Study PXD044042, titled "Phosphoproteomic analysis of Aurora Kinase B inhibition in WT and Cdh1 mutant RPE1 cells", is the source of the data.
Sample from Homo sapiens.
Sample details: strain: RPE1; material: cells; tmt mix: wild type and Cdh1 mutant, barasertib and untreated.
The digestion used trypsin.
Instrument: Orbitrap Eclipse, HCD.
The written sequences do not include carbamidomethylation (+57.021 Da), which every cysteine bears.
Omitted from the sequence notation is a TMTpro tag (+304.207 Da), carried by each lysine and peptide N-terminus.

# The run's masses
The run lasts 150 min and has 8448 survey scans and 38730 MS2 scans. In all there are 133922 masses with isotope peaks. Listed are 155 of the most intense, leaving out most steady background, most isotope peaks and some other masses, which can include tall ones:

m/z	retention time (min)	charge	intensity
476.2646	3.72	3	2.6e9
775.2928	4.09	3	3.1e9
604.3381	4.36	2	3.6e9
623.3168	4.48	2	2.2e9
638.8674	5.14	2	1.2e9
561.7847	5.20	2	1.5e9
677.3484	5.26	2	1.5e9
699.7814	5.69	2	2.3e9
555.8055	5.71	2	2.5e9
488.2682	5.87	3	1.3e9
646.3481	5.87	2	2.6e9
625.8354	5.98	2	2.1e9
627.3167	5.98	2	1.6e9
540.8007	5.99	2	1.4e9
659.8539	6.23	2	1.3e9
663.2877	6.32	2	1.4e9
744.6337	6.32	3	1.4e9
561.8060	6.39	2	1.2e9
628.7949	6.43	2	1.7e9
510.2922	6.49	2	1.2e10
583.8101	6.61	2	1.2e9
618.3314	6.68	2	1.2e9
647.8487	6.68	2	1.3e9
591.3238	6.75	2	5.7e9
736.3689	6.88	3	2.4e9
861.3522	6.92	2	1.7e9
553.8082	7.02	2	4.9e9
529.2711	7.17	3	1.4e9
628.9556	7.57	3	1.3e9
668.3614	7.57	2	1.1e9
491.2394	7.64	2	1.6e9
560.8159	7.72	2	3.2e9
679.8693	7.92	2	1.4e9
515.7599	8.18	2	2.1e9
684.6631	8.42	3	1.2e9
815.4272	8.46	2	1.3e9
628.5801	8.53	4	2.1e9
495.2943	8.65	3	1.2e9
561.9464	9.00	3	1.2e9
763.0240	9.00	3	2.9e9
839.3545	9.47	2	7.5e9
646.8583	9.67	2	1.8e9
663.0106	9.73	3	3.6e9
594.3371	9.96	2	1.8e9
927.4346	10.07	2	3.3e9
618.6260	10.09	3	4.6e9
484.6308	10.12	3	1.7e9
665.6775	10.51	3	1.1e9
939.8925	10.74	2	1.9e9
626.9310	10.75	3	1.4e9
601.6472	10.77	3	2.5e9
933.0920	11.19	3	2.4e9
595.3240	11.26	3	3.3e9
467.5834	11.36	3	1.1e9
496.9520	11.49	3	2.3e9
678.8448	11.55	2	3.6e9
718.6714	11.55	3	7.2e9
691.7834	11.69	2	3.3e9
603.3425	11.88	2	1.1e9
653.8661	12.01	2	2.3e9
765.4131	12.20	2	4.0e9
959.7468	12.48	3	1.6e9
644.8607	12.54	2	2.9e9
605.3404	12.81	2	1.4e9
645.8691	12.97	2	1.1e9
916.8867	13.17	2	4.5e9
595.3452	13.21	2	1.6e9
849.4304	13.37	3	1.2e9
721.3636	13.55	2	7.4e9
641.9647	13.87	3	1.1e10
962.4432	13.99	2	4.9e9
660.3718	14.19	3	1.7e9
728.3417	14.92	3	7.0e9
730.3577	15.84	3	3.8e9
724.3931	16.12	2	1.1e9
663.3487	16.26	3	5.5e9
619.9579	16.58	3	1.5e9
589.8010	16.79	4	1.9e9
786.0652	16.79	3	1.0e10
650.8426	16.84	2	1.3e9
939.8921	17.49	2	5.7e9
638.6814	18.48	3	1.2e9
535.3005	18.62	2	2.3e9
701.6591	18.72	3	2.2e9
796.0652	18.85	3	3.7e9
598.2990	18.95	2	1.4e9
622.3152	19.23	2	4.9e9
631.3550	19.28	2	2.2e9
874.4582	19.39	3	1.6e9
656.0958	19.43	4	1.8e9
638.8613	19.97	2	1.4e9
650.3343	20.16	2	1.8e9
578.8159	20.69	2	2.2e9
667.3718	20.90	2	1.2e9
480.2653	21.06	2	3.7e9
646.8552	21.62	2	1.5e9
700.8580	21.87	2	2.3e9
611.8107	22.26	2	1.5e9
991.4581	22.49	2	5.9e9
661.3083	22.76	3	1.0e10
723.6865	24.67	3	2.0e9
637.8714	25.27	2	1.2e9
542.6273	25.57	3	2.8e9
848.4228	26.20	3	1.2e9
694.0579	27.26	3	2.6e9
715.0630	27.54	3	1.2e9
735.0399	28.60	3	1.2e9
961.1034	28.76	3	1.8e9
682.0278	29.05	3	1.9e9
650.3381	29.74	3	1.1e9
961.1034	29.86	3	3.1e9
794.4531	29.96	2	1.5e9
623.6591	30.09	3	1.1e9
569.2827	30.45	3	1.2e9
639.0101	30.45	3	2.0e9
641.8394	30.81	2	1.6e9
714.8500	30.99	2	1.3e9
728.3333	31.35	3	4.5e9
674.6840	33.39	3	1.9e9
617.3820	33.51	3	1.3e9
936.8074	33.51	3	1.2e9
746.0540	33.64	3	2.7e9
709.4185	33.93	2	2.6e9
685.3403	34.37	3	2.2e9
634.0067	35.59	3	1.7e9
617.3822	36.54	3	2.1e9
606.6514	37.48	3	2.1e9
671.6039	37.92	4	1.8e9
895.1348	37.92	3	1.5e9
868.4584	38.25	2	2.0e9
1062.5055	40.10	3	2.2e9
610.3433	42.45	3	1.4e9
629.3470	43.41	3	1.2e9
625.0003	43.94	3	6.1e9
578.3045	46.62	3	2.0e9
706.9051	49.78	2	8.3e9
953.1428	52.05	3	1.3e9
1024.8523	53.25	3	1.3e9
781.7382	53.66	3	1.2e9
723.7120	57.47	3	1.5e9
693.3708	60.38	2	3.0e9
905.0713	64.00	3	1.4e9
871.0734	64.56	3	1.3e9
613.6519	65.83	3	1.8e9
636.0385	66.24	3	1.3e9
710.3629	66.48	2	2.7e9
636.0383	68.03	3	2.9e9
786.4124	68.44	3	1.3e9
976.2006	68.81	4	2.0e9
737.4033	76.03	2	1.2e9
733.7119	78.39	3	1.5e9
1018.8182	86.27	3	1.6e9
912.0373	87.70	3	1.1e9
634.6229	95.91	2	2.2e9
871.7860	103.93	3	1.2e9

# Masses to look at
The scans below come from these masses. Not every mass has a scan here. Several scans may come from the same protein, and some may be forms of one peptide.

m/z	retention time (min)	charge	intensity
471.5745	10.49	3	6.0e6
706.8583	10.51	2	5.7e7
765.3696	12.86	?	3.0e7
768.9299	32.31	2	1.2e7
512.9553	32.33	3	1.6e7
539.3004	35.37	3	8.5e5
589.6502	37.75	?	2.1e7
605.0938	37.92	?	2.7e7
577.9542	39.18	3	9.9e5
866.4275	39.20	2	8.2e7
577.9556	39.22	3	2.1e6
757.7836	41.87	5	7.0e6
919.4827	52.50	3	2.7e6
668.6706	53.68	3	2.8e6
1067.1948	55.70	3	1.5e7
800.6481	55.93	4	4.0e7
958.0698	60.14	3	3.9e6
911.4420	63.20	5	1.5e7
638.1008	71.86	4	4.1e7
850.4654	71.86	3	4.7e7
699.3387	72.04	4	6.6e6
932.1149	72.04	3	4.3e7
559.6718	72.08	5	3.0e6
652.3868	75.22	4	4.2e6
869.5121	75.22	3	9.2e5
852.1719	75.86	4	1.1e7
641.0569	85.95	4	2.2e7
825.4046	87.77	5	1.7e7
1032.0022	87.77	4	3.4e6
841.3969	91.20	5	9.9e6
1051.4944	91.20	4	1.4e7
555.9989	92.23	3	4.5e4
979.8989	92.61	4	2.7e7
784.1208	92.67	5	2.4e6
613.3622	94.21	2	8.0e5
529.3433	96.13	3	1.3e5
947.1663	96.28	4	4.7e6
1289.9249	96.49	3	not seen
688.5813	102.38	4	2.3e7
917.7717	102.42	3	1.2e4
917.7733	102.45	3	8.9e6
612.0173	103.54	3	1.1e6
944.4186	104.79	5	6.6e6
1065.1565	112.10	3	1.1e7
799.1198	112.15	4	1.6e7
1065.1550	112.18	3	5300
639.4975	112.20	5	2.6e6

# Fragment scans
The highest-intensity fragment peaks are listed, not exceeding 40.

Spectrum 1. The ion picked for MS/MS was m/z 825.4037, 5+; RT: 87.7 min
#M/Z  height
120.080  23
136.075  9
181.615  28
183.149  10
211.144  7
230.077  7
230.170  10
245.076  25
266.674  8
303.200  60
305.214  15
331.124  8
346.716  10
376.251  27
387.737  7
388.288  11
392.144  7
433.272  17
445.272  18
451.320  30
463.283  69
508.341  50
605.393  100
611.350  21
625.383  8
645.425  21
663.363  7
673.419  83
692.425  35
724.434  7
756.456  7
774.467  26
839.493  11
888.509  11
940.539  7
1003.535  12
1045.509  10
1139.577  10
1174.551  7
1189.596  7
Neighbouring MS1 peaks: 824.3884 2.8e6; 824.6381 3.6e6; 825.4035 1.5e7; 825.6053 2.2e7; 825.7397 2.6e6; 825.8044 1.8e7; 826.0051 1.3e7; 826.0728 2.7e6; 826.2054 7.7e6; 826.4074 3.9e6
Annotated peaks:
mz,ion
605.393,y3
673.419,b4
463.283,b2
303.200,y3²⁺
508.341,y2
692.425,y4
451.320,y1
376.251,b1
774.467,b5
245.076,int. ED
120.080,imm F
645.425,a4
445.272,b2-H2O
305.214,intact tag
1003.535,b7
839.493,y5
888.509,b6
183.149,int. PI-CO
346.716,y4²⁺
136.075,imm Y
331.124,int. TND
940.539,y6
1189.596,b9
211.144,int. PI
230.077,int. ND
663.363,int. DKD
392.144,int. DEF
756.456,b5-H2O
Rank 1: ASPITNDGEDEFVPS(ph)DGLDKDEYTFSPGK
Reliability: 75%
Close rivals: ASPITNDGEDEFVPSDGLDKDEY(ph)TFSPGK [10%]; anything else [15%]
Positional isomers that this scan does not fully resolve.

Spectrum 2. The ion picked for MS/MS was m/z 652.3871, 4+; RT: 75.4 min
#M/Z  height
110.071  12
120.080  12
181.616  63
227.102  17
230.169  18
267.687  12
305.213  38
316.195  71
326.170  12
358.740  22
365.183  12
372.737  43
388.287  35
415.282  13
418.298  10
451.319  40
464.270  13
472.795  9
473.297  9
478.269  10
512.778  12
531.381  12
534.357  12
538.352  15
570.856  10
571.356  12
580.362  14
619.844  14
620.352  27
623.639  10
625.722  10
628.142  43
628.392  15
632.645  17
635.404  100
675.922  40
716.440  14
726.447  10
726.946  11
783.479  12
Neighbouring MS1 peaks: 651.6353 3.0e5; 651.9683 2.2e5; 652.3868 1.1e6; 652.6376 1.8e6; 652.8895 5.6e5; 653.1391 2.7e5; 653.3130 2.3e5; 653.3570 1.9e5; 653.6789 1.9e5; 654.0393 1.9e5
Annotated peaks:
mz,ion
635.404,y3
316.195,b3-H3PO4²⁺
372.737,b4-H3PO4²⁺
451.319,y1
675.922,y6²⁺
305.213,intact tag
628.392,b9-H3PO4²⁺
538.352,y2
716.440,int. PWK
619.844,b8-H2O²⁺
365.183,b3²⁺
534.357,y4²⁺
512.778,b6-H2O²⁺
726.946,y7²⁺ iso1
478.269,b5²⁺
726.447,y7²⁺
473.297,b6-H3PO4²⁺ iso1
472.795,b6-H3PO4²⁺
Rank 1: RTS(ph)IISLTPWKPSK
Reliability: 85%
Close rivals: RT(ph)SIISLTPWKPSK [10%]
Positional isomers that this scan does not fully resolve.

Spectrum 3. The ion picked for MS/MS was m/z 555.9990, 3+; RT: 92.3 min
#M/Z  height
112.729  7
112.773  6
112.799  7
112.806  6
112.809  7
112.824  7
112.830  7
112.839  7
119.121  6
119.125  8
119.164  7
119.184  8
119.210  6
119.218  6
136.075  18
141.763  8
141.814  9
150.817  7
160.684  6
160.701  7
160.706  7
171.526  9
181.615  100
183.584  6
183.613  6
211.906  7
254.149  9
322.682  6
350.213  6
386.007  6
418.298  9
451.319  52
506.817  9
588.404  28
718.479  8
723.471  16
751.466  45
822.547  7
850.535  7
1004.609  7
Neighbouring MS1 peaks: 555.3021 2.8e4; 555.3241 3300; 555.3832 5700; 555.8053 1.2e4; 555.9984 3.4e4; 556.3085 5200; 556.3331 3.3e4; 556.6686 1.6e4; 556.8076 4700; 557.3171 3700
Annotated peaks:
mz,ion
451.319,y1
751.466,b4
588.404,b3
136.075,imm Y
723.471,a4
418.298,b1
718.479,y4-H3PO4
1004.609,b7-H3PO4
850.535,b5
Rank 1: LLGYVAT(ph)LK
Reliability: 99%

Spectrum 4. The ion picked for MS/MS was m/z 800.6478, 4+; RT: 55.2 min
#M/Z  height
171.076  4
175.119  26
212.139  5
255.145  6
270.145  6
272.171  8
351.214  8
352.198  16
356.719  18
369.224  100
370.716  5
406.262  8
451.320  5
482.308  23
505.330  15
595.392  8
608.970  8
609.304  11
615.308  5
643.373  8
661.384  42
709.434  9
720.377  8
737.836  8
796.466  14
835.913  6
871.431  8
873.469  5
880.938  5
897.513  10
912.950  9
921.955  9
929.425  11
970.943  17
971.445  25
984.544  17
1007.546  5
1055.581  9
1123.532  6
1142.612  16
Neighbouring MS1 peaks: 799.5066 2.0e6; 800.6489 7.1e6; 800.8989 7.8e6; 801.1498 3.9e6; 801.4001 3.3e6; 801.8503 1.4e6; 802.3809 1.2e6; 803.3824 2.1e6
Annotated peaks:
mz,ion
369.224,y3
661.384,b4-H3PO4
175.119,y1
971.445,b16-NH3²⁺
482.308,y4
984.544,y9
970.943,b16-H2O²⁺
352.198,y3-NH3
1142.612,y11
505.330,b2
796.466,y7
929.425,b15²⁺
897.513,y8
709.434,y6
1055.581,y10
737.836,b10²⁺
406.262,b1
272.171,y2
351.214,y3-H2O
595.392,y5
255.145,y2-NH3
1123.532,b8-H3PO4
Rank 1: TVSS(ph)PPTS(ph)PRPGSAATVSASTSNIIPPR
Reliability: 70%
Close rivals: TVS(ph)SPPTS(ph)PRPGSAATVSASTSNIIPPR [15%]; TVSS(ph)PPT(ph)SPRPGSAATVSASTSNIIPPR [5%]
Positional isomers that this scan does not fully resolve.

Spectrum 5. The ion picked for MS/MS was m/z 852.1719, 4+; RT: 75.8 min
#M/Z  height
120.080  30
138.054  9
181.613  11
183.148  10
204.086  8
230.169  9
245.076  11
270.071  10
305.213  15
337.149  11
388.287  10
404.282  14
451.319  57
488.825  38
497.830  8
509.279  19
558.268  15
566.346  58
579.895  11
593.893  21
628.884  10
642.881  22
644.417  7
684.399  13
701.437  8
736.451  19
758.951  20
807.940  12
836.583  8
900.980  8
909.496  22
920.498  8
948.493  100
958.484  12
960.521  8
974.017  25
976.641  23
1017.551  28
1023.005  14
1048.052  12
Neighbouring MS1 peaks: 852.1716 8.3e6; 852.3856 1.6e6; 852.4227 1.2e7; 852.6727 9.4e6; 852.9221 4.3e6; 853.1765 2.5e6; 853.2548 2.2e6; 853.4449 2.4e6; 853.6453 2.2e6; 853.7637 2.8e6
Annotated peaks:
mz,ion
566.346,y2
451.319,y1
488.825,b4-H3PO4²⁺
120.080,imm F
1017.551,y7-H3PO4
974.017,b13-H3PO4²⁺
976.641,b4-H3PO4
909.496,b12-H3PO4²⁺
642.881,b6²⁺
593.893,b6-H3PO4²⁺
758.951,b9-H3PO4²⁺
509.279,y7-H3PO4²⁺
736.451,y4
305.213,intact tag
558.268,y7²⁺
404.282,b1
1023.005,b13²⁺
684.399,b7-H2O²⁺
958.484,b12²⁺
807.940,b9²⁺
245.076,int. ED
701.437,b8-H3PO4²⁺
836.583,b2
920.498,y6-H3PO4
644.417,b7-H3PO4²⁺
Rank 1: VKAS(ph)PITNDGEDEFVPS(ph)DGLDK
Reliability: 99%

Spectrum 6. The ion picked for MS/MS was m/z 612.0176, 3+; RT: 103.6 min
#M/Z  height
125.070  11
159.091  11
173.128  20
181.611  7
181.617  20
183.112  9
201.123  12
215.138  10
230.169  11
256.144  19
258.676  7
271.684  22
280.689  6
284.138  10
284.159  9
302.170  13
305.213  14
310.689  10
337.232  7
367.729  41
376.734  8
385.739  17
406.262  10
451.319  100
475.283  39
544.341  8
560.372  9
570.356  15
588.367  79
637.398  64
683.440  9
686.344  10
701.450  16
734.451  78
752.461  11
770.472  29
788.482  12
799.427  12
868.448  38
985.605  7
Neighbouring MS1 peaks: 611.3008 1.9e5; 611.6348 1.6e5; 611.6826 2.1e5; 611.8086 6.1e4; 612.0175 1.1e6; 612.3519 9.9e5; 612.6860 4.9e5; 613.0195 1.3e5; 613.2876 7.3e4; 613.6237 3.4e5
Annotated peaks:
mz,ion
451.319,y1
588.367,b3-H3PO4
734.451,y3
637.398,y2
367.729,y3²⁺
475.283,b2-H3PO4
868.448,b5-H2O
173.128,int. IS-CO
256.144,int. PW-CO
701.450,b4-H3PO4
305.213,intact tag
302.170,int. SLT
799.427,b4
201.123,int. IS
788.482,b5-H3PO4
159.091,imm W
406.262,b1
686.344,b3
215.138,int. LT
284.138,int. PW
310.689,y2-NH3²⁺
183.112,int. IS-H2O
284.159,int. SLT-H2O
Rank 1: TS(ph)IISLTPWK
Reliability: 98%

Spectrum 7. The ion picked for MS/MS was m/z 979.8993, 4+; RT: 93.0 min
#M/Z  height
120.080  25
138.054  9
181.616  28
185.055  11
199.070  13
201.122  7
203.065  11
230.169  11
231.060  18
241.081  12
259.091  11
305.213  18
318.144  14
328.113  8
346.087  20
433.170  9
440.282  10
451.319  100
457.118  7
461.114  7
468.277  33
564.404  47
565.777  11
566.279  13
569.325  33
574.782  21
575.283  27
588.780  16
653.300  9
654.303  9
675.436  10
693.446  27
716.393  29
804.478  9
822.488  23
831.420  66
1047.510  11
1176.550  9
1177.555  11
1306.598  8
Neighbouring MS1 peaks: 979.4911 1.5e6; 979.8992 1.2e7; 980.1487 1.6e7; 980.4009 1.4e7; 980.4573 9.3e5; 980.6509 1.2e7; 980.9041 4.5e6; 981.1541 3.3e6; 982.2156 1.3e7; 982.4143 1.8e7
Annotated peaks:
mz,ion
451.319,y1
831.420,b4
564.404,y2
569.325,b2
468.277,b1
716.393,b3
693.446,y3
120.080,imm F
822.488,y4
346.087,int. DDD
231.060,int. DD
305.213,intact tag
241.081,int. EE-H2O
259.091,int. EE
1047.510,b6-H3PO4
1177.555,b7-H3PO4 iso1
203.065,int. DD-CO
440.282,a1
675.436,y3-H2O
1176.550,b7-H3PO4
804.478,y4-H2O
461.114,int. DDDD
Rank 1: YTFDFS(ph)EEEDDDADDDDDDNNDLEELK
Reliability: 90%

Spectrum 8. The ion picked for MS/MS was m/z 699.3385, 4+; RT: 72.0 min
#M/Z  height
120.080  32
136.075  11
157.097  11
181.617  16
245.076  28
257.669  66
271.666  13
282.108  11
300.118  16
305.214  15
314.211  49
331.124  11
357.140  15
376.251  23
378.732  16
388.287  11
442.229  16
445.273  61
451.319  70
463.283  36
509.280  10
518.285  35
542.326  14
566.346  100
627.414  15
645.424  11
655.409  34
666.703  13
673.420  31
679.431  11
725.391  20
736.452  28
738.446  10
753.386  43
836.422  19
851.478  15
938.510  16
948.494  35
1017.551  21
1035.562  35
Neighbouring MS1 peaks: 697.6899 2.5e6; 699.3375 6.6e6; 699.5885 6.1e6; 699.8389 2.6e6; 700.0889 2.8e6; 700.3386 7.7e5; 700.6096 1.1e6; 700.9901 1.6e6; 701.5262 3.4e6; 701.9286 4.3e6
Relative to scan 5, the neutral mass is about 611.33 Da lighter. Recurring here: that scan's y1, y2 and y4.
Annotated peaks:
mz,ion
566.346,y2
451.319,y1
445.273,b2-H3PO4
753.386,b4
518.285,y7²⁺
1035.562,y7
655.409,b4-H3PO4
120.080,imm F
736.452,y4
245.076,int. ED
376.251,b1
1017.551,y7-H2O
725.391,a4
836.422,b5-H2O
938.510,y6
300.118,int. PSD
305.214,intact tag
357.140,int. PSDG
851.478,y5
542.326,b3-H3PO4
679.431,y3
331.124,int. TND
282.108,int. PSD-H2O
509.280,y7-H2O²⁺
Rank 1: AS(ph)PITNDGEDEFVPSDGLDK
Reliability: 99%

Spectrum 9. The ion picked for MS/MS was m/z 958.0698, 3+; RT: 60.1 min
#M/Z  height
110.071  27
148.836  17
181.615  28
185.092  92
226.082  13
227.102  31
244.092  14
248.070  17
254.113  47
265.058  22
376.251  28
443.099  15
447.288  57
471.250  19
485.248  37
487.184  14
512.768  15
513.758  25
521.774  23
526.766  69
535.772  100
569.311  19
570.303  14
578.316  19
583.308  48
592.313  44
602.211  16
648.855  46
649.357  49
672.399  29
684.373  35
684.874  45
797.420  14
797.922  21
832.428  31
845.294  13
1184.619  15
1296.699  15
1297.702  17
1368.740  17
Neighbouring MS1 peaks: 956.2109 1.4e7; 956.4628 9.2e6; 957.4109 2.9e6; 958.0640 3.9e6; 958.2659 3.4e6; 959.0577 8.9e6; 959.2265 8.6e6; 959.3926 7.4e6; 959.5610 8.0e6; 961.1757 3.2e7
Annotated peaks:
mz,ion
535.772,b7²⁺
185.092,y2-H3PO4
526.766,b7-H2O²⁺
447.288,b2
649.357,b9²⁺ iso1
583.308,b8-H2O²⁺
648.855,b9²⁺
684.874,b10²⁺ iso1
592.313,b8²⁺
485.248,b6²⁺
684.373,b10²⁺
227.102,int. PE
832.428,b5
672.399,b4
376.251,b1
110.071,imm H
265.058,y2-H2O
797.922,b12²⁺ iso1
1297.702,b9 iso1
248.070,int. SC
602.211,int. PEMED
443.099,y3
1296.699,b9
487.184,int. PEME
244.092,int. NE
797.420,b12²⁺
226.082,int. NE-H2O
Rank 1: AAPQCHTLLAPEMEDNEMSCS(ph)P
Reliability: 90%
Close rivals: AAPQCHTLLAPEMEDNEMS(ph)CSP [5%]
Positional isomers that this scan does not fully resolve.

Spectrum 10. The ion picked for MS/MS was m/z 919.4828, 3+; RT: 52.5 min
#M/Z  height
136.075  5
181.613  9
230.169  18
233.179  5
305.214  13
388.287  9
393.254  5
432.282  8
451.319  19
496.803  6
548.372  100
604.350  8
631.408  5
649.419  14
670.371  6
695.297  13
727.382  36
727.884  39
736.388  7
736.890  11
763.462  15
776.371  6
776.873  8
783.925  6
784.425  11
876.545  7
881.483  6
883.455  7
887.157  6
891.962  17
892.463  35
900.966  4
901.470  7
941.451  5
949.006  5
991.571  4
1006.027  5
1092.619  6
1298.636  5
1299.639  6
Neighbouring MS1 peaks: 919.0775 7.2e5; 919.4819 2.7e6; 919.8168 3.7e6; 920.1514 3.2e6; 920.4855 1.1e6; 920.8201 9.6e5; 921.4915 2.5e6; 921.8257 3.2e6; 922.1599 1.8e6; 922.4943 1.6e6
Annotated peaks: no assignments
Rank 1: unidentified

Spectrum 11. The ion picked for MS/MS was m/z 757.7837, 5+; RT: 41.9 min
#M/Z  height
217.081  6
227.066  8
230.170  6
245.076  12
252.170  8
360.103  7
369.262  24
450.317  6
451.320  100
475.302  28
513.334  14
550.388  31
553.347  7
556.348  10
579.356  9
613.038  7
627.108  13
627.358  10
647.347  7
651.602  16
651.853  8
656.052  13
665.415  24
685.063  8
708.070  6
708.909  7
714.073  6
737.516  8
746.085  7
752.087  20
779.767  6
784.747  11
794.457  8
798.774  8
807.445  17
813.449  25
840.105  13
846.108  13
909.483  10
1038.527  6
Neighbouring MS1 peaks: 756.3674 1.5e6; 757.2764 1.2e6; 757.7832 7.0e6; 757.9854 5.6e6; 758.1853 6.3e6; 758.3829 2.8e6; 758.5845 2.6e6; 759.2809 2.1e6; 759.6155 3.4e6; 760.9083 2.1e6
Annotated peaks:
mz,ion
451.320,y1
550.388,y2
475.302,b3²⁺
665.415,y3
369.262,b1²⁺
513.334,b6³⁺
245.076,int. ED
556.348,b7³⁺
909.483,y5
227.066,int. ED-H2O
737.516,b1
794.457,y4
360.103,int. DED
553.347,b5²⁺
217.081,int. ES
1038.527,y6
Rank 1: KPDGVKESTES(ph)S(ph)NTTIEDEDVK
Reliability: 10%
Close rivals: KPDGVKES(ph)TES(ph)SNTTIEDEDVK [10%]; KPDGVKES(ph)TESS(ph)NTTIEDEDVK [10%]; KPDGVKESTES(ph)SNT(ph)TIEDEDVK [5%]; anything else [65%]
Positional isomers that this scan does not fully resolve.

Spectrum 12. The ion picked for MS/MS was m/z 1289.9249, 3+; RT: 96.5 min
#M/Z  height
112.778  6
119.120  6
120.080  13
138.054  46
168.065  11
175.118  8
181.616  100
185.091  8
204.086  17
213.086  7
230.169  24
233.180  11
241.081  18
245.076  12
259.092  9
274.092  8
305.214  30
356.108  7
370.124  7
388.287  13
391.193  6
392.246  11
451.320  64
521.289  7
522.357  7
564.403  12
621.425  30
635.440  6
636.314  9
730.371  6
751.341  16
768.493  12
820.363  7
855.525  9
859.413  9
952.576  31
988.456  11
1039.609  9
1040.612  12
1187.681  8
Annotated peaks:
mz,ion
451.320,y1
952.576,y6
621.425,y3
305.214,intact tag
751.341,b4
120.080,imm F
768.493,y4
564.403,y2
392.246,b1
636.314,b3
1039.609,y7
855.525,y5
521.289,b2
820.363,b5-H3PO4
Rank 1: SEDDS(ph)AKFDSNEEDSAS(ph)VFSPSFGLK
Reliability: 20%
Close rivals: SEDDS(ph)AKFDSNEEDS(ph)ASVFSPSFGLK [20%]; SEDDS(ph)AKFDS(ph)NEEDSASVFSPSFGLK [20%]; SEDDSAKFDS(ph)NEEDSAS(ph)VFSPSFGLK [10%]; anything else [30%]
Positional isomers that this scan does not fully resolve.

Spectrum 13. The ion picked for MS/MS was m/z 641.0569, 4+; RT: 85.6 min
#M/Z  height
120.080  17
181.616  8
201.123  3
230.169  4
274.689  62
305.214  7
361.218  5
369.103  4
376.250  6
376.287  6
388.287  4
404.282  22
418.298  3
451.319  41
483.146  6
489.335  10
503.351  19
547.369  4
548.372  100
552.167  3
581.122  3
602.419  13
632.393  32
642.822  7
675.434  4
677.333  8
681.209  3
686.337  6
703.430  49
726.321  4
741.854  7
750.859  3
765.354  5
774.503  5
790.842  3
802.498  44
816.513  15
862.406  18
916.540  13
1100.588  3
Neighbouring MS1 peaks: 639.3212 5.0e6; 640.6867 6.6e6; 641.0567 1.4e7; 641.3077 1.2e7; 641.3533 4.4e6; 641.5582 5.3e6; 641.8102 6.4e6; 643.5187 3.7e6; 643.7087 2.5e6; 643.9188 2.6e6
Annotated peaks:
mz,ion
548.372,y2
274.689,y2²⁺
703.430,b4
802.498,b5
451.319,y1
632.393,b3
404.282,b1
503.351,b2
120.080,imm F
916.540,b6
305.214,intact tag
376.287,a1
774.503,a5
675.434,a4
1100.588,b8-H2O
Rank 1: VVEAVNSDS(ph)DS(ph)EFGIPK
Reliability: 35%
Close rivals: VVEAVNS(ph)DSDS(ph)EFGIPK [35%]; VVEAVNS(ph)DS(ph)DSEFGIPK [30%]
Positional isomers that this scan does not fully resolve.

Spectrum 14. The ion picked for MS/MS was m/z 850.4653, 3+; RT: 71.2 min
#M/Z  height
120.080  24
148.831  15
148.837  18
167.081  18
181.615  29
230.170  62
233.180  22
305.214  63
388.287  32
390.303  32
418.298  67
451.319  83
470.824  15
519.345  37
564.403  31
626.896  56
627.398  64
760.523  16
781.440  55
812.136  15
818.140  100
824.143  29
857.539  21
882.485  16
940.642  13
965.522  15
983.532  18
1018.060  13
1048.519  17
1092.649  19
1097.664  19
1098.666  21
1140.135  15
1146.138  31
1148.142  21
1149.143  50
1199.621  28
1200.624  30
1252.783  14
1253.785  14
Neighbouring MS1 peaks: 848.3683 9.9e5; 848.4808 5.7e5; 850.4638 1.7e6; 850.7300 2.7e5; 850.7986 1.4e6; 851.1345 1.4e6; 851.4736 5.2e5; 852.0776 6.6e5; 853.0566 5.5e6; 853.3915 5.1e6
Annotated peaks:
mz,ion
451.319,y1
418.298,b1
627.398,y6²⁺ iso1
305.214,intact tag
626.896,y6²⁺
781.440,b4
519.345,b2
390.303,a1
1200.624,b8-H3PO4 iso1
1199.621,b8-H3PO4
120.080,imm F
983.532,b6
882.485,b5
965.522,b6-H2O
470.824,y3²⁺
1253.785,y6 iso1
1252.783,y6
940.642,y3
Rank 1: LTFDTTFS(ph)PNTGKK
Reliability: 98%

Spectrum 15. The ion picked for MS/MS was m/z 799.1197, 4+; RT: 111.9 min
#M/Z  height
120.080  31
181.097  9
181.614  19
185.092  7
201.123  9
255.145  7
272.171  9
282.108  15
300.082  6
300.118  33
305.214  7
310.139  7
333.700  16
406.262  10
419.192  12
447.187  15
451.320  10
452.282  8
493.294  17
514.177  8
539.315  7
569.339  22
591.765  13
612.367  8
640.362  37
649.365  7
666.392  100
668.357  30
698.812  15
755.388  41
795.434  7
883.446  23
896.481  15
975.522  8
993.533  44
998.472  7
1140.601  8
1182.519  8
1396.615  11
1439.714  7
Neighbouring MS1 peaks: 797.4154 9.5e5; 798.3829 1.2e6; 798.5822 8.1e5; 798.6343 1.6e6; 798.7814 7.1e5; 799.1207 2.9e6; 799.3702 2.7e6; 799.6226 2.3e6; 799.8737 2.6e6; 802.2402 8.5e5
Annotated peaks:
mz,ion
666.392,y6
993.533,y9
755.388,b4
640.362,b3
300.118,int. PSD
120.080,imm F
883.446,b5
569.339,y5
493.294,b2
333.700,y6²⁺
447.187,int. FPSD
282.108,int. PSD-H2O
896.481,y8
1396.615,b10-H3PO4
406.262,b1
272.171,y2
201.123,int. SL
975.522,y9-H2O
1140.601,y10
612.367,a3
1182.519,b8-H3PO4
185.092,int. PS
795.434,y7
305.214,intact tag
1439.714,y13
998.472,b6
649.365,y6-NH3
255.145,y2-NH3
Rank 1: TSFDQDS(ph)DVDIFPSDFPTEPPSLPR
Reliability: 99%

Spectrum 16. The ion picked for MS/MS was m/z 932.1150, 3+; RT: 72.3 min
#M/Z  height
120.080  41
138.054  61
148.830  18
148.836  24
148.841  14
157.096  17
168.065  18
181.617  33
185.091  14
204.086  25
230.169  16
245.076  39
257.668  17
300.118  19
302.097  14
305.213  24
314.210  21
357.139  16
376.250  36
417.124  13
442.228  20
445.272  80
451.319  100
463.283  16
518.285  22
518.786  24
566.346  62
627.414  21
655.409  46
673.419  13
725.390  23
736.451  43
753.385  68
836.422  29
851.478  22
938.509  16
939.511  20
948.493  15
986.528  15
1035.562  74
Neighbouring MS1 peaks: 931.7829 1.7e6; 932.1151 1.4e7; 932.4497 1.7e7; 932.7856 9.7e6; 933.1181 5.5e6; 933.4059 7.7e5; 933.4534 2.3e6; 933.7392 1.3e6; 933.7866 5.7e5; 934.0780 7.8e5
Same neutral mass as scan 8, in a different charge state and at about the same time. The peaks in common include that scan's b4, y1, y2, y4, y5, y6, y7 and y7²⁺.
Annotated peaks:
mz,ion
451.319,y1
445.272,b2-H3PO4
1035.562,y7
753.385,b4
566.346,y2
655.409,b4-H3PO4
736.451,y4
120.080,imm F
245.076,int. ED
376.250,b1
836.422,b5-H2O
305.213,intact tag
518.786,y7²⁺ iso1
725.390,a4
851.478,y5
518.285,y7²⁺
300.118,int. PSD
157.096,int. PS-CO
357.139,int. PSDG
938.509,y6
185.091,int. PS
302.097,int. DGE
417.124,int. DGED
Rank 1: AS(ph)PITNDGEDEFVPSDGLDK
Reliability: 90%

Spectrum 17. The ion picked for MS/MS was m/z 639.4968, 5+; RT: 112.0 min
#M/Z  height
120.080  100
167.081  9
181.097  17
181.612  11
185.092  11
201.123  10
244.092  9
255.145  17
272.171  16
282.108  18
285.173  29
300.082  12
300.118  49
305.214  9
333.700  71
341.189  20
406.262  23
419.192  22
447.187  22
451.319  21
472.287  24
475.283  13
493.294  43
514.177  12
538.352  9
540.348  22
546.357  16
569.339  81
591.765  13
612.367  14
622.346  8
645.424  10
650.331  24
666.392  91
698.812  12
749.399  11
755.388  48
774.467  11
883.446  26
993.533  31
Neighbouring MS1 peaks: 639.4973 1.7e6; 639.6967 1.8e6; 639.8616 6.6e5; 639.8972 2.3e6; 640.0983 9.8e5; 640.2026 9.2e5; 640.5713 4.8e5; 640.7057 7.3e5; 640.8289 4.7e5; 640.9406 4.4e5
Same neutral mass as scan 15, at another charge and at about the same time. Recurring here: that scan's b2, b4, b5, y2, y5, y6, y6²⁺ and y9.
Annotated peaks:
mz,ion
120.080,imm F
666.392,y6
569.339,y5
333.700,y6²⁺
300.118,int. PSD
755.388,b4
493.294,b2
993.533,y9
285.173,y5²⁺
883.446,b5
472.287,y4
406.262,b1
447.187,int. FPSD
282.108,int. PSD-H2O
255.145,y2-NH3
272.171,y2
612.367,a3
475.283,b2-H2O
185.092,int. PS
201.123,int. SL
167.081,int. PS-H2O
244.092,int. DQ
305.214,intact tag
622.346,b3-H2O
Rank 1: TSFDQDS(ph)DVDIFPSDFPTEPPSLPR
Reliability: 90%

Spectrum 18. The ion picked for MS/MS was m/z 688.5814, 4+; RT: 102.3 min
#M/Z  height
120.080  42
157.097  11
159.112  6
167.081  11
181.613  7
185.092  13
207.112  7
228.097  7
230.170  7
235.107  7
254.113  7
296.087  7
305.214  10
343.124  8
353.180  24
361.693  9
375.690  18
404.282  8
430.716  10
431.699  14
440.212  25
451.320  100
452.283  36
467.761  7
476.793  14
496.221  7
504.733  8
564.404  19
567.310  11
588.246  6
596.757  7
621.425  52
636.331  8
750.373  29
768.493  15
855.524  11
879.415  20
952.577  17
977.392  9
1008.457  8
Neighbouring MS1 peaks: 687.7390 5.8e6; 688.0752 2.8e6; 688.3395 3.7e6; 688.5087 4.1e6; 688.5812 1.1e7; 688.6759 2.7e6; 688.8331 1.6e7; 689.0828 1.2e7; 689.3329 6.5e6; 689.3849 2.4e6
Annotated peaks:
mz,ion
451.320,y1
621.425,y3
120.080,imm F
452.283,b1
750.373,b4-H3PO4
879.415,b5-H3PO4
564.404,y2
952.577,y6
768.493,y4
476.793,y6²⁺
185.092,int. SP
167.081,int. SP-H2O
855.524,y5
567.310,b2
157.097,int. SP-CO
305.214,intact tag
977.392,b5
636.331,b3-H3PO4
1008.457,b6-H3PO4
207.112,int. FS-CO
235.107,int. FS
Rank 1: FDS(ph)NEEDSASVFSPSFGLK
Reliability: 99%

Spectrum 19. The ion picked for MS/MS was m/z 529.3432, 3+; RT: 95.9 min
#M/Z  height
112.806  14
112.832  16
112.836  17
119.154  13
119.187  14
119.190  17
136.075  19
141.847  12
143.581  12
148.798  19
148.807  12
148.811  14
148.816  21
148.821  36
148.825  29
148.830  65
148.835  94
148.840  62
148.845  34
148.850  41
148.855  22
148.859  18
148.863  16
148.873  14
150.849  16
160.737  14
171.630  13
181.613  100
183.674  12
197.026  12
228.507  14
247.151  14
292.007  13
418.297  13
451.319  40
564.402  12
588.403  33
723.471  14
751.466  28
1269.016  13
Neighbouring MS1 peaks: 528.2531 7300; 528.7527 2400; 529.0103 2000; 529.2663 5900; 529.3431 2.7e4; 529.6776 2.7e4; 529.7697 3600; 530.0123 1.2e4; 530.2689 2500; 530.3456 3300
Compared with scan 3, this peptide measures about 79.97 Da lighter. The peaks in common include scan 3's b1, b3, b4 and y1.
Annotated peaks:
mz,ion
451.319,y1
588.403,b3
751.466,b4
136.075,imm Y
723.471,a4
418.297,b1
564.402,y2
Rank 1: LLGYVATLK
Reliability: 90%

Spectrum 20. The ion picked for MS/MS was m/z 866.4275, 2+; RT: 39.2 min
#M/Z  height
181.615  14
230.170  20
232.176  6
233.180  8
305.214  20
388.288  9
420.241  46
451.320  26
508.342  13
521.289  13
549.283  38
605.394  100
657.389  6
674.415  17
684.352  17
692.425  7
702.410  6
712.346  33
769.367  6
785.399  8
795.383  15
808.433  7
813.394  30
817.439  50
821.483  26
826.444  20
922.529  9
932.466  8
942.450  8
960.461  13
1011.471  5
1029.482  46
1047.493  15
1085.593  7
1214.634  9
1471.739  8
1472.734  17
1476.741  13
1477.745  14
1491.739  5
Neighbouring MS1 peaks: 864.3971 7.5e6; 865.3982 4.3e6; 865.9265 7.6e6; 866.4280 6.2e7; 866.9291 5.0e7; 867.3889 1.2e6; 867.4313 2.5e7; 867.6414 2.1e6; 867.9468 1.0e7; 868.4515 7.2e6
Annotated peaks:
mz,ion
605.394,y3
817.439,precursor-H3PO4²⁺
1029.482,b6-H3PO4
420.241,b1
549.283,b2
712.346,b3
813.394,b4
821.483,y5-H3PO4
451.320,y1
305.214,intact tag
674.415,y4-H3PO4
684.352,a3
795.383,b4-H2O
508.342,y2
960.461,b5
521.289,a2
922.529,y6-H3PO4
1214.634,y8-H3PO4
932.466,a5
785.399,a4
942.450,b5-H2O
1085.593,y7-H3PO4
Rank 1: DEYTFS(ph)PGK
Reliability: 99%

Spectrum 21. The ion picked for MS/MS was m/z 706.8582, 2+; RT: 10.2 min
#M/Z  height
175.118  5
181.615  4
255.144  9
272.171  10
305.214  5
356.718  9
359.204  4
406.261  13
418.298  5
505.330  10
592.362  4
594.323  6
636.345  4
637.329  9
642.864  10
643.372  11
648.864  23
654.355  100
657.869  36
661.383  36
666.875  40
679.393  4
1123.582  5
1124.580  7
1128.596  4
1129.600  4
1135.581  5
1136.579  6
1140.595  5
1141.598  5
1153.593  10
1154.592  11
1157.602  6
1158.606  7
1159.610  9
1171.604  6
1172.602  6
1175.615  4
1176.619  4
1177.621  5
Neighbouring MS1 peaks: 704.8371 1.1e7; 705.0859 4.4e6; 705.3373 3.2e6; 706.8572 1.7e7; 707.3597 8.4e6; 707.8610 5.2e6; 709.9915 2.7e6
Annotated peaks:
mz,ion
654.355,y6
661.383,b4-H3PO4
657.869,precursor-H3PO4²⁺
406.261,b1
505.330,b2
272.171,y2
637.329,y6-NH3
255.144,y2-NH3
305.214,intact tag
175.118,y1
636.345,y6-H2O
359.204,y3
592.362,b3
Rank 1: TVSS(ph)PPTSPR
Reliability: 98%

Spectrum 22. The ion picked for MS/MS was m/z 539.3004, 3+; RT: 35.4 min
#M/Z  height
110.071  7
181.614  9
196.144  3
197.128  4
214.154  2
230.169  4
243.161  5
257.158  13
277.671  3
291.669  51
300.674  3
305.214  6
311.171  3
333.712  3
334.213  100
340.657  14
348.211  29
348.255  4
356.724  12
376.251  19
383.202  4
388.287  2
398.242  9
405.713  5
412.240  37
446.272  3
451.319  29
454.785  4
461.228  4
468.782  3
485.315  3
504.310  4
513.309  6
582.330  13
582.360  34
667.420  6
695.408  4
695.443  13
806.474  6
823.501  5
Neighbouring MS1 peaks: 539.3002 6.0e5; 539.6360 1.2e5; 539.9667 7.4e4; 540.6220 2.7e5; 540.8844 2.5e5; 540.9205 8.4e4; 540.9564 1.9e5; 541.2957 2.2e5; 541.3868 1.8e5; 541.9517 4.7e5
Annotated peaks:
mz,ion
291.669,b3-H3PO4²⁺
412.240,b5-H3PO4²⁺
582.360,y2
348.211,b4-H3PO4²⁺
451.319,y1
376.251,b1
340.657,b3²⁺
695.443,y3
582.330,b3-H3PO4
257.158,b2²⁺
110.071,imm H
806.474,y4-NH3
513.309,b2
305.214,intact tag
823.501,y4
461.228,b5²⁺
348.255,a1
695.408,b4-H3PO4
468.782,b6-H3PO4²⁺
485.315,a2
Rank 1: AHS(ph)IQIMK
Reliability: 99%

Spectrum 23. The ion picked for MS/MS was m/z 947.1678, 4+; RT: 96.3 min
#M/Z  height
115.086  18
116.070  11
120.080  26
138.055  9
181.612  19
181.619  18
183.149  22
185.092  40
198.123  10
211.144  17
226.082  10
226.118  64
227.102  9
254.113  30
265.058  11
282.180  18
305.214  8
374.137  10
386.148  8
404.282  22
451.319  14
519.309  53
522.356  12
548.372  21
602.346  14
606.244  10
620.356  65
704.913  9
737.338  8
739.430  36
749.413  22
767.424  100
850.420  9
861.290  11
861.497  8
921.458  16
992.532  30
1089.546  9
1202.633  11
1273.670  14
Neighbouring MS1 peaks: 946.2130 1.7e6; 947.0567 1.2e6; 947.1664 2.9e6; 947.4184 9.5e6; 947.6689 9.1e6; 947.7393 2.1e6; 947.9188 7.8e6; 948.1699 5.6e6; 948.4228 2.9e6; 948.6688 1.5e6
Annotated peaks:
mz,ion
767.424,b4
620.356,b3
226.118,int. PQ
519.309,b2
185.092,y2-H3PO4
739.430,a4
992.532,b6
120.080,imm F
749.413,b4-H2O
404.282,b1
183.149,int. PL-CO
282.180,int. PLA
211.144,int. PL
602.346,b3-H2O
116.070,y1
265.058,y2-H2O
198.123,int. PQ-CO
227.102,int. PE
737.338,int. PQCHTL
386.148,int. PQC
305.214,intact tag
Rank 1: VDTFPQPLAAPQCHTLLAPEMEDNEM(ox)SCS(ph)P
Reliability: 30%
Close rivals: VDTFPQPLAAPQCHTLLAPEM(ox)EDNEMSCS(ph)P [25%]; anything else [45%]
Positional isomers that this scan does not fully resolve.

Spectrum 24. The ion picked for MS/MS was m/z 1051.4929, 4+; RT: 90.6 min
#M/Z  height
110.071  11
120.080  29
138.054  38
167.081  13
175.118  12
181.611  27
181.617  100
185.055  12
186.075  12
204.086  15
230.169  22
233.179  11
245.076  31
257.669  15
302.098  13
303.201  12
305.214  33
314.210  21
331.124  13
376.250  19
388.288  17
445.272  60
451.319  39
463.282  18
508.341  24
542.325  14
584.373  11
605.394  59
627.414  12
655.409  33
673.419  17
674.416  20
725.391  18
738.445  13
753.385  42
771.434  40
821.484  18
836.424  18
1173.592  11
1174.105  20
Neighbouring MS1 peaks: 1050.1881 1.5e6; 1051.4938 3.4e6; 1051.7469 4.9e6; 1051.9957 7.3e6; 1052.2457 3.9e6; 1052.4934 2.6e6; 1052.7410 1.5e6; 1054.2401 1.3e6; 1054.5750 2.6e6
Against scan 8, this peptide measures about 1408.62 Da heavier. The peaks in common include scan 8's b1, b4 and y1.
Annotated peaks:
mz,ion
445.272,b2-H3PO4
605.394,y3
753.385,b4
451.319,y1
655.409,b4-H3PO4
305.214,intact tag
245.076,int. ED
120.080,imm F
508.341,y2
674.416,y4-H3PO4
376.250,b1
821.484,y5-H3PO4
836.424,b5-H2O
725.391,a4
542.325,b3-H3PO4
302.098,int. DGE
331.124,int. TND
303.201,y3²⁺
Rank 1: AS(ph)PITNDGEDEFVPSDGLDKDEYTFS(ph)PGK
Reliability: 90%

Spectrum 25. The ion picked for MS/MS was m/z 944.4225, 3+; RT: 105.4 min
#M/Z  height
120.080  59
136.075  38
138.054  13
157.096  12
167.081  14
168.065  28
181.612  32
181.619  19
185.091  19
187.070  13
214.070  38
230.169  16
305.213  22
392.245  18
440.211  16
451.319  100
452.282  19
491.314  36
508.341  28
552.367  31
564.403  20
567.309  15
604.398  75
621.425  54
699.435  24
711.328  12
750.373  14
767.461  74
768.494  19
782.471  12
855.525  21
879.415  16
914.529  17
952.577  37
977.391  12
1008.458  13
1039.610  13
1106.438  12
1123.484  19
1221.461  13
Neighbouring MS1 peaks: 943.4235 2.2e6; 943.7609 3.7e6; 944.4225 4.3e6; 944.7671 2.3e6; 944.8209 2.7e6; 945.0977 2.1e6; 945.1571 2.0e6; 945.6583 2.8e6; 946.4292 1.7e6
Against scan 18, this peptide measures about 79.95 Da heavier. Shared peaks include that scan's b2, b5, y1, y2, y3, y4, y5 and y6.
Annotated peaks:
mz,ion
451.319,y1
604.398,y3-NH3
120.080,imm F
621.425,y3
952.577,y6
305.213,intact tag
855.525,y5
564.403,y2
185.091,int. SP
452.282,b1
768.494,y4
1123.484,b7-H3PO4
879.415,b5-H3PO4
567.309,b2
167.081,int. SP-H2O
750.373,b4-H3PO4
1008.458,b6-H3PO4
1221.461,b7
1039.610,y7
977.391,b5
157.096,int. SP-CO
1106.438,b6
Rank 1: FDS(ph)NEEDSAS(ph)VFSPSFGLK
Reliability: 65%
Close rivals: FDS(ph)NEEDS(ph)ASVFSPSFGLK [15%]; FDS(ph)NEEDSASVFS(ph)PSFGLK [10%]
Positional isomers that this scan does not fully resolve.

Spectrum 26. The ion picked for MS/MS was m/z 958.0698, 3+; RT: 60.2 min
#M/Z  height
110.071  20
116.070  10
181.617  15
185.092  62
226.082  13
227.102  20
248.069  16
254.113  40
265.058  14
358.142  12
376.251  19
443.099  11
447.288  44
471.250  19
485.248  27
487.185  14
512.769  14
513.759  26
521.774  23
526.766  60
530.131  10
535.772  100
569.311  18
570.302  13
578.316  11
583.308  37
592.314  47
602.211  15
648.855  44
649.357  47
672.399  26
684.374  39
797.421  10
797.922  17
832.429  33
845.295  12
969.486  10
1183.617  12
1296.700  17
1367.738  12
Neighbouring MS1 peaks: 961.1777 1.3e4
Same precursor as scan 9 and at about the same time. Recurring here: that scan's b6²⁺, b7²⁺, b8²⁺, b9, b9²⁺, b10²⁺, b12²⁺ and y3.
Annotated peaks:
mz,ion
535.772,b7²⁺
185.092,y2-H3PO4
526.766,b7-H2O²⁺
592.314,b8²⁺
649.357,b9²⁺ iso1
648.855,b9²⁺
447.288,b2
684.374,b10²⁺
583.308,b8-H2O²⁺
832.429,b5
485.248,b6²⁺
672.399,b4
227.102,int. PE
110.071,imm H
376.251,b1
797.922,b12²⁺ iso1
1296.700,b9
248.069,int. SC
602.211,int. PEMED
265.058,y2-H2O
487.185,int. PEME
358.142,int. PEM
1367.738,b10
1183.617,b8
443.099,y3
116.070,y1
969.486,b6
797.421,b12²⁺
530.131,y4
Rank 1: AAPQCHTLLAPEMEDNEMSCS(ph)P
Reliability: 95%

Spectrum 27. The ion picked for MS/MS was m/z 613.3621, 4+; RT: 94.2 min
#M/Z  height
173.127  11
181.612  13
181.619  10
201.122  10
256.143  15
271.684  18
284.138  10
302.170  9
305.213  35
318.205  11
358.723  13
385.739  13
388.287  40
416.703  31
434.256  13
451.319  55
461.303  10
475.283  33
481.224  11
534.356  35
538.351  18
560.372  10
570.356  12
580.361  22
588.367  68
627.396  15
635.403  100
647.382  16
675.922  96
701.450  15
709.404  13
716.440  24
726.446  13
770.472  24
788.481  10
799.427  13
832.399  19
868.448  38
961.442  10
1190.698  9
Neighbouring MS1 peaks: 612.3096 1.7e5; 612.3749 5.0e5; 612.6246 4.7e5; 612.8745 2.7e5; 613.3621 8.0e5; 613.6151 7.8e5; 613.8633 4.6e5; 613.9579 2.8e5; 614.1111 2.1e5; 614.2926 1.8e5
Compared with scan 2, the neutral mass is about 156.10 Da lighter. Shared peaks include scan 2's y1, y2, y3, y4²⁺, y6²⁺ and y7²⁺.
Annotated peaks:
mz,ion
635.403,y3
675.922,y6²⁺
588.367,b3-H3PO4
451.319,y1
868.448,b5-H2O
305.213,intact tag
534.356,y4²⁺
475.283,b2-H3PO4
716.440,int. PWK
538.351,y2
701.450,b4-H3PO4
627.396,y5²⁺
256.143,int. PW-CO
726.446,y7²⁺
799.427,b4
318.205,y3²⁺
173.127,int. IS-CO
284.138,int. PW
201.122,int. IS
788.481,b5-H3PO4
302.170,int. SLT
Rank 1: TS(ph)IISLTPWKPSK
Reliability: 80%
Close rivals: T(ph)SIISLTPWKPSK [20%]
Positional isomers that this scan does not fully resolve.

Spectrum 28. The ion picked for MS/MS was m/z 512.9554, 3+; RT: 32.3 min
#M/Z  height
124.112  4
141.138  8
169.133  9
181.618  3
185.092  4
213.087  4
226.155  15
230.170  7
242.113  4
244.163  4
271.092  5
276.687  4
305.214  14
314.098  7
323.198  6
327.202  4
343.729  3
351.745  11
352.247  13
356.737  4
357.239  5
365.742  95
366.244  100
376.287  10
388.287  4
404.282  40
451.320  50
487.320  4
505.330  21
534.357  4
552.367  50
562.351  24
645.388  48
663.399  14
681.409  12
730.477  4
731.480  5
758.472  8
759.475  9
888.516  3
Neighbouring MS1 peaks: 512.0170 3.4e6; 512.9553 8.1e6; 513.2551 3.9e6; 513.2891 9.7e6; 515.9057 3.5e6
Annotated peaks:
mz,ion
451.320,y1
552.367,y2
645.388,b4-H3PO4
404.282,b1
562.351,b3
505.330,b2
305.214,intact tag
663.399,y3-H2O
681.409,y3
376.287,a1
758.472,b5-H3PO4
487.320,b2-H2O
276.687,y2²⁺
534.357,a3
Rank 1: VTGT(ph)LETK
Reliability: 99%

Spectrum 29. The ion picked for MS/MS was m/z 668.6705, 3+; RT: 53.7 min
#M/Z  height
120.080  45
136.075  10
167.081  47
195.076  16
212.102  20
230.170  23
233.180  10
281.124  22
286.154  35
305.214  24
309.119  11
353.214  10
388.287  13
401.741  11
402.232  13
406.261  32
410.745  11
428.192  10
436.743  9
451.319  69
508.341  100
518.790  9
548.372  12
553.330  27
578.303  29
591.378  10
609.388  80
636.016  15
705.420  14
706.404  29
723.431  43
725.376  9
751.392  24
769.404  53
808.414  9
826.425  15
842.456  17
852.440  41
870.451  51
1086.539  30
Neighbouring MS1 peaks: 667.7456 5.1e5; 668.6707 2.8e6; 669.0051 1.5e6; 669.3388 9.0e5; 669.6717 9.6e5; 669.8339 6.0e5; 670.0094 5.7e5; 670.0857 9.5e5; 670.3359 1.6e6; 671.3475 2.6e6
Annotated peaks:
mz,ion
508.341,y2
609.388,y3
451.319,y1
769.404,b4
870.451,b5
120.080,imm F
723.431,y4
852.440,b5-H2O
406.261,b1
1086.539,b7-H3PO4
706.404,y4-NH3
553.330,b2
751.392,b4-H2O
305.214,intact tag
212.102,int. PN
842.456,a5
636.016,precursor-H3PO4³⁺
705.420,y4-H2O
402.232,y5-NH3²⁺
410.745,y5²⁺
401.741,y5-H2O²⁺
591.378,y3-H2O
353.214,y4-H2O²⁺
518.790,y7-H3PO4²⁺
Rank 1: TFDTTFS(ph)PNTGK
Reliability: 99%

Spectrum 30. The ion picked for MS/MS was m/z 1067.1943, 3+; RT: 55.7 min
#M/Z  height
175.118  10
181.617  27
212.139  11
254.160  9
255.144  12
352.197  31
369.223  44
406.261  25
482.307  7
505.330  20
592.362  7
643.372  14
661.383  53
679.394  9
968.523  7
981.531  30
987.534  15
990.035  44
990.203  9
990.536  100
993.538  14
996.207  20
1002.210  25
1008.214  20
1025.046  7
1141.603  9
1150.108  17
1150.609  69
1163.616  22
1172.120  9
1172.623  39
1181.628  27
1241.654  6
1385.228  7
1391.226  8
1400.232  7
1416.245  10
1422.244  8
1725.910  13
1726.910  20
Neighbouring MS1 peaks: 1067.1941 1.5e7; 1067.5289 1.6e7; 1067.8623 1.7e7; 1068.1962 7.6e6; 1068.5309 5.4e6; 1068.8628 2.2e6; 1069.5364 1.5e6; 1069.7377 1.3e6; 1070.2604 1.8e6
Compared with scan 21, this peptide measures about 1786.86 Da heavier. Shared peaks include scan 21's b1, b2, b3 and y1.
Annotated peaks:
mz,ion
990.536,y20²⁺ iso1
661.383,b4-H3PO4
990.035,y20²⁺
369.223,y3
352.197,y3-NH3
406.261,b1
505.330,b2
1726.910,y18 iso1
1725.910,y18
255.144,y2-NH3
175.118,y1
254.160,y2-H2O
1172.120,y24-H3PO4²⁺
592.362,b3
482.307,y4
Rank 1: TVSS(ph)PPTS(ph)PRPGSAATVSASTSNIIPPR
Reliability: 75%
Close rivals: TVSSPPT(ph)S(ph)PRPGSAATVSASTSNIIPPR [10%]; anything else [15%]
Positional isomers that this scan does not fully resolve.

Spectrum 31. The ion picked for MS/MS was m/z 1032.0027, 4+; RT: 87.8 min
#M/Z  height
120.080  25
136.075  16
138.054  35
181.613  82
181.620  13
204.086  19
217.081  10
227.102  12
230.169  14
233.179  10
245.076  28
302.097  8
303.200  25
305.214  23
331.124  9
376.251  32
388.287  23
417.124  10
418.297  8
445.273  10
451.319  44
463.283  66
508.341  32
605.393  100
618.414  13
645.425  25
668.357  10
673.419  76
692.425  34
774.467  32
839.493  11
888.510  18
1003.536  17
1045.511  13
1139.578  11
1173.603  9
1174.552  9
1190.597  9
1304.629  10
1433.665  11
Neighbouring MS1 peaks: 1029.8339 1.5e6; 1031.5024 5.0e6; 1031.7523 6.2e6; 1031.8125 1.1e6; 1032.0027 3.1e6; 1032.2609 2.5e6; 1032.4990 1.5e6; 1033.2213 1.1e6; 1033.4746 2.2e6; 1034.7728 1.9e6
Annotated peaks:
mz,ion
605.393,y3
673.419,b4
463.283,b2
451.319,y1
692.425,y4
376.251,b1
774.467,b5
508.341,y2
245.076,int. ED
645.425,a4
120.080,imm F
303.200,y3²⁺
305.214,intact tag
888.510,b6
1003.536,b7
136.075,imm Y
1433.665,b11
839.493,y5
217.081,int. ED-CO
445.273,b2-H2O
417.124,int. DGED
1304.629,b10
331.124,int. TND
1173.603,y16-H3PO4²⁺
302.097,int. DGE
Rank 1: ASPITNDGEDEFVPS(ph)DGLDKDEYTFSPGK isolated at M+2
Reliability: 60%
Close rivals: ASPITNDGEDEFVPSDGLDKDEYT(ph)FSPGK isolated at M+2 [35%]
Positional isomers that this scan does not fully resolve.

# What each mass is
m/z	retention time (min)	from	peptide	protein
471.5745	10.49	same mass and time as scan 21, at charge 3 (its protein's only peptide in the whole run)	TVSS(ph)PPTSPR	SRP72 (rests on one peptide)
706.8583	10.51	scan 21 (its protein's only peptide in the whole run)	TVSS(ph)PPTSPR	SRP72 (rests on one peptide)
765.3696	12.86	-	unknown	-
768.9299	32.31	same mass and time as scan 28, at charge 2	VTGT(ph)LETK	VDAC2
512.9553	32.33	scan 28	VTGT(ph)LETK	VDAC2
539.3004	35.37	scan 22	AHS(ph)IQIMK	RPL18A
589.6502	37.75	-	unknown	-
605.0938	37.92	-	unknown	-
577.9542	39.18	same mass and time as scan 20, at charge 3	DEYTFS(ph)PGK	TOP2B
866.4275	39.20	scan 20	DEYTFS(ph)PGK	TOP2B
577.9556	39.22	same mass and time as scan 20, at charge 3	DEYTFS(ph)PGK	TOP2B
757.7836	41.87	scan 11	KPDGVKESTES(ph)S(ph)NTTIEDEDVK (only a guess)	CAMK2D, if the peptide is right
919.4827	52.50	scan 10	unknown	-
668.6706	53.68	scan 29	TFDTTFS(ph)PNTGK	VDAC2
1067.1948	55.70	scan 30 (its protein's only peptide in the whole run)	TVSS(ph)PPTS(ph)PRPGSAATVSASTSNIIPPR (site uncertain)	SRP72 (rests on one peptide)
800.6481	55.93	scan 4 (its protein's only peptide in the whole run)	TVSS(ph)PPTS(ph)PRPGSAATVSASTSNIIPPR (site uncertain)	SRP72 (rests on one peptide)
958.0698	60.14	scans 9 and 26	AAPQCHTLLAPEMEDNEMSCS(ph)P	FTSJ1
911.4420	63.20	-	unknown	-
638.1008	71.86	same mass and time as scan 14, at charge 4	LTFDTTFS(ph)PNTGKK	VDAC2
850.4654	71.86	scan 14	LTFDTTFS(ph)PNTGKK	VDAC2
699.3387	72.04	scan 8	AS(ph)PITNDGEDEFVPSDGLDK	TOP2B
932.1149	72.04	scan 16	AS(ph)PITNDGEDEFVPSDGLDK	TOP2B
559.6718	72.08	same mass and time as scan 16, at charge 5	AS(ph)PITNDGEDEFVPSDGLDK	TOP2B
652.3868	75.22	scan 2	RTS(ph)IISLTPWKPSK (site uncertain)	EVI2B
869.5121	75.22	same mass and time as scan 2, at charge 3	RTS(ph)IISLTPWKPSK (site uncertain)	EVI2B
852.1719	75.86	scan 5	VKAS(ph)PITNDGEDEFVPS(ph)DGLDK	TOP2B
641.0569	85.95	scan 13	VVEAVNSDS(ph)DS(ph)EFGIPK (site uncertain)	TOP2B
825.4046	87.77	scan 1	ASPITNDGEDEFVPS(ph)DGLDKDEYTFSPGK (site uncertain)	TOP2B
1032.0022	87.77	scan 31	ASPITNDGEDEFVPS(ph)DGLDKDEYTFSPGK isolated at M+2 (site uncertain)	TOP2B
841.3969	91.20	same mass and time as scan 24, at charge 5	AS(ph)PITNDGEDEFVPSDGLDKDEYTFS(ph)PGK	TOP2B
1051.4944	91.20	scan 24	AS(ph)PITNDGEDEFVPSDGLDKDEYTFS(ph)PGK	TOP2B
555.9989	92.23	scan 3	LLGYVAT(ph)LK	CSDE1
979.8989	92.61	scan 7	YTFDFS(ph)EEEDDDADDDDDDNNDLEELK	TOP2B
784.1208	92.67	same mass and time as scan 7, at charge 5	YTFDFS(ph)EEEDDDADDDDDDNNDLEELK	TOP2B
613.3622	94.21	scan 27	TS(ph)IISLTPWKPSK (site uncertain)	EVI2B
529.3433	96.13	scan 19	LLGYVATLK	CSDE1
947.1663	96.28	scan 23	VDTFPQPLAAPQCHTLLAPEMEDNEM(ox)SCS(ph)P (only a guess)	FTSJ1, if the peptide is right
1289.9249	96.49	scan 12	SEDDS(ph)AKFDSNEEDSAS(ph)VFSPSFGLK (only a guess)	TOP2B, if the peptide is right
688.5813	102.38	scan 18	FDS(ph)NEEDSASVFSPSFGLK	TOP2B
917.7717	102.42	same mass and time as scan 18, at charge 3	FDS(ph)NEEDSASVFSPSFGLK	TOP2B
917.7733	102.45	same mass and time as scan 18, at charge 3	FDS(ph)NEEDSASVFSPSFGLK	TOP2B
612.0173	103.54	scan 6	TS(ph)IISLTPWK	EVI2B
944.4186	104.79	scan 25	FDS(ph)NEEDSAS(ph)VFSPSFGLK (site uncertain)	TOP2B
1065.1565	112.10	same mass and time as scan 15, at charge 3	TSFDQDS(ph)DVDIFPSDFPTEPPSLPR	TOP2B
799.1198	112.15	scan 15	TSFDQDS(ph)DVDIFPSDFPTEPPSLPR	TOP2B
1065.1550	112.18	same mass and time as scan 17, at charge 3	TSFDQDS(ph)DVDIFPSDFPTEPPSLPR	TOP2B
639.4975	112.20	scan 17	TSFDQDS(ph)DVDIFPSDFPTEPPSLPR	TOP2B

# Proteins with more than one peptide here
- Scans 1, 5, 7, 8, 13, 15, 16, 17, 18, 20, 24, 25 and 31: 8 peptides of DNA topoisomerase 2-beta (TOP2B, Q02880). These scans cover residues 1370-1427, 1464-1482, 1516-1532 and 1575-1599 of its 1626 residues. Scan 12 may belong here too.
- Scans 2, 6 and 27: 3 peptides of Protein EVI2B (EVI2B, P34910). These scans cover residues 266-279 of its 448 residues.
- Scans 4, 21 and 30: 2 peptides of Signal recognition particle subunit SRP72 (SRP72, O76094). These scans cover residues 618-645 of its 671 residues.
- Scans 14, 28 and 29: 3 peptides of Non-selective voltage-gated ion channel VDAC2 (VDAC2, P45880). These scans cover residues 65-72 and 108-121 of its 294 residues.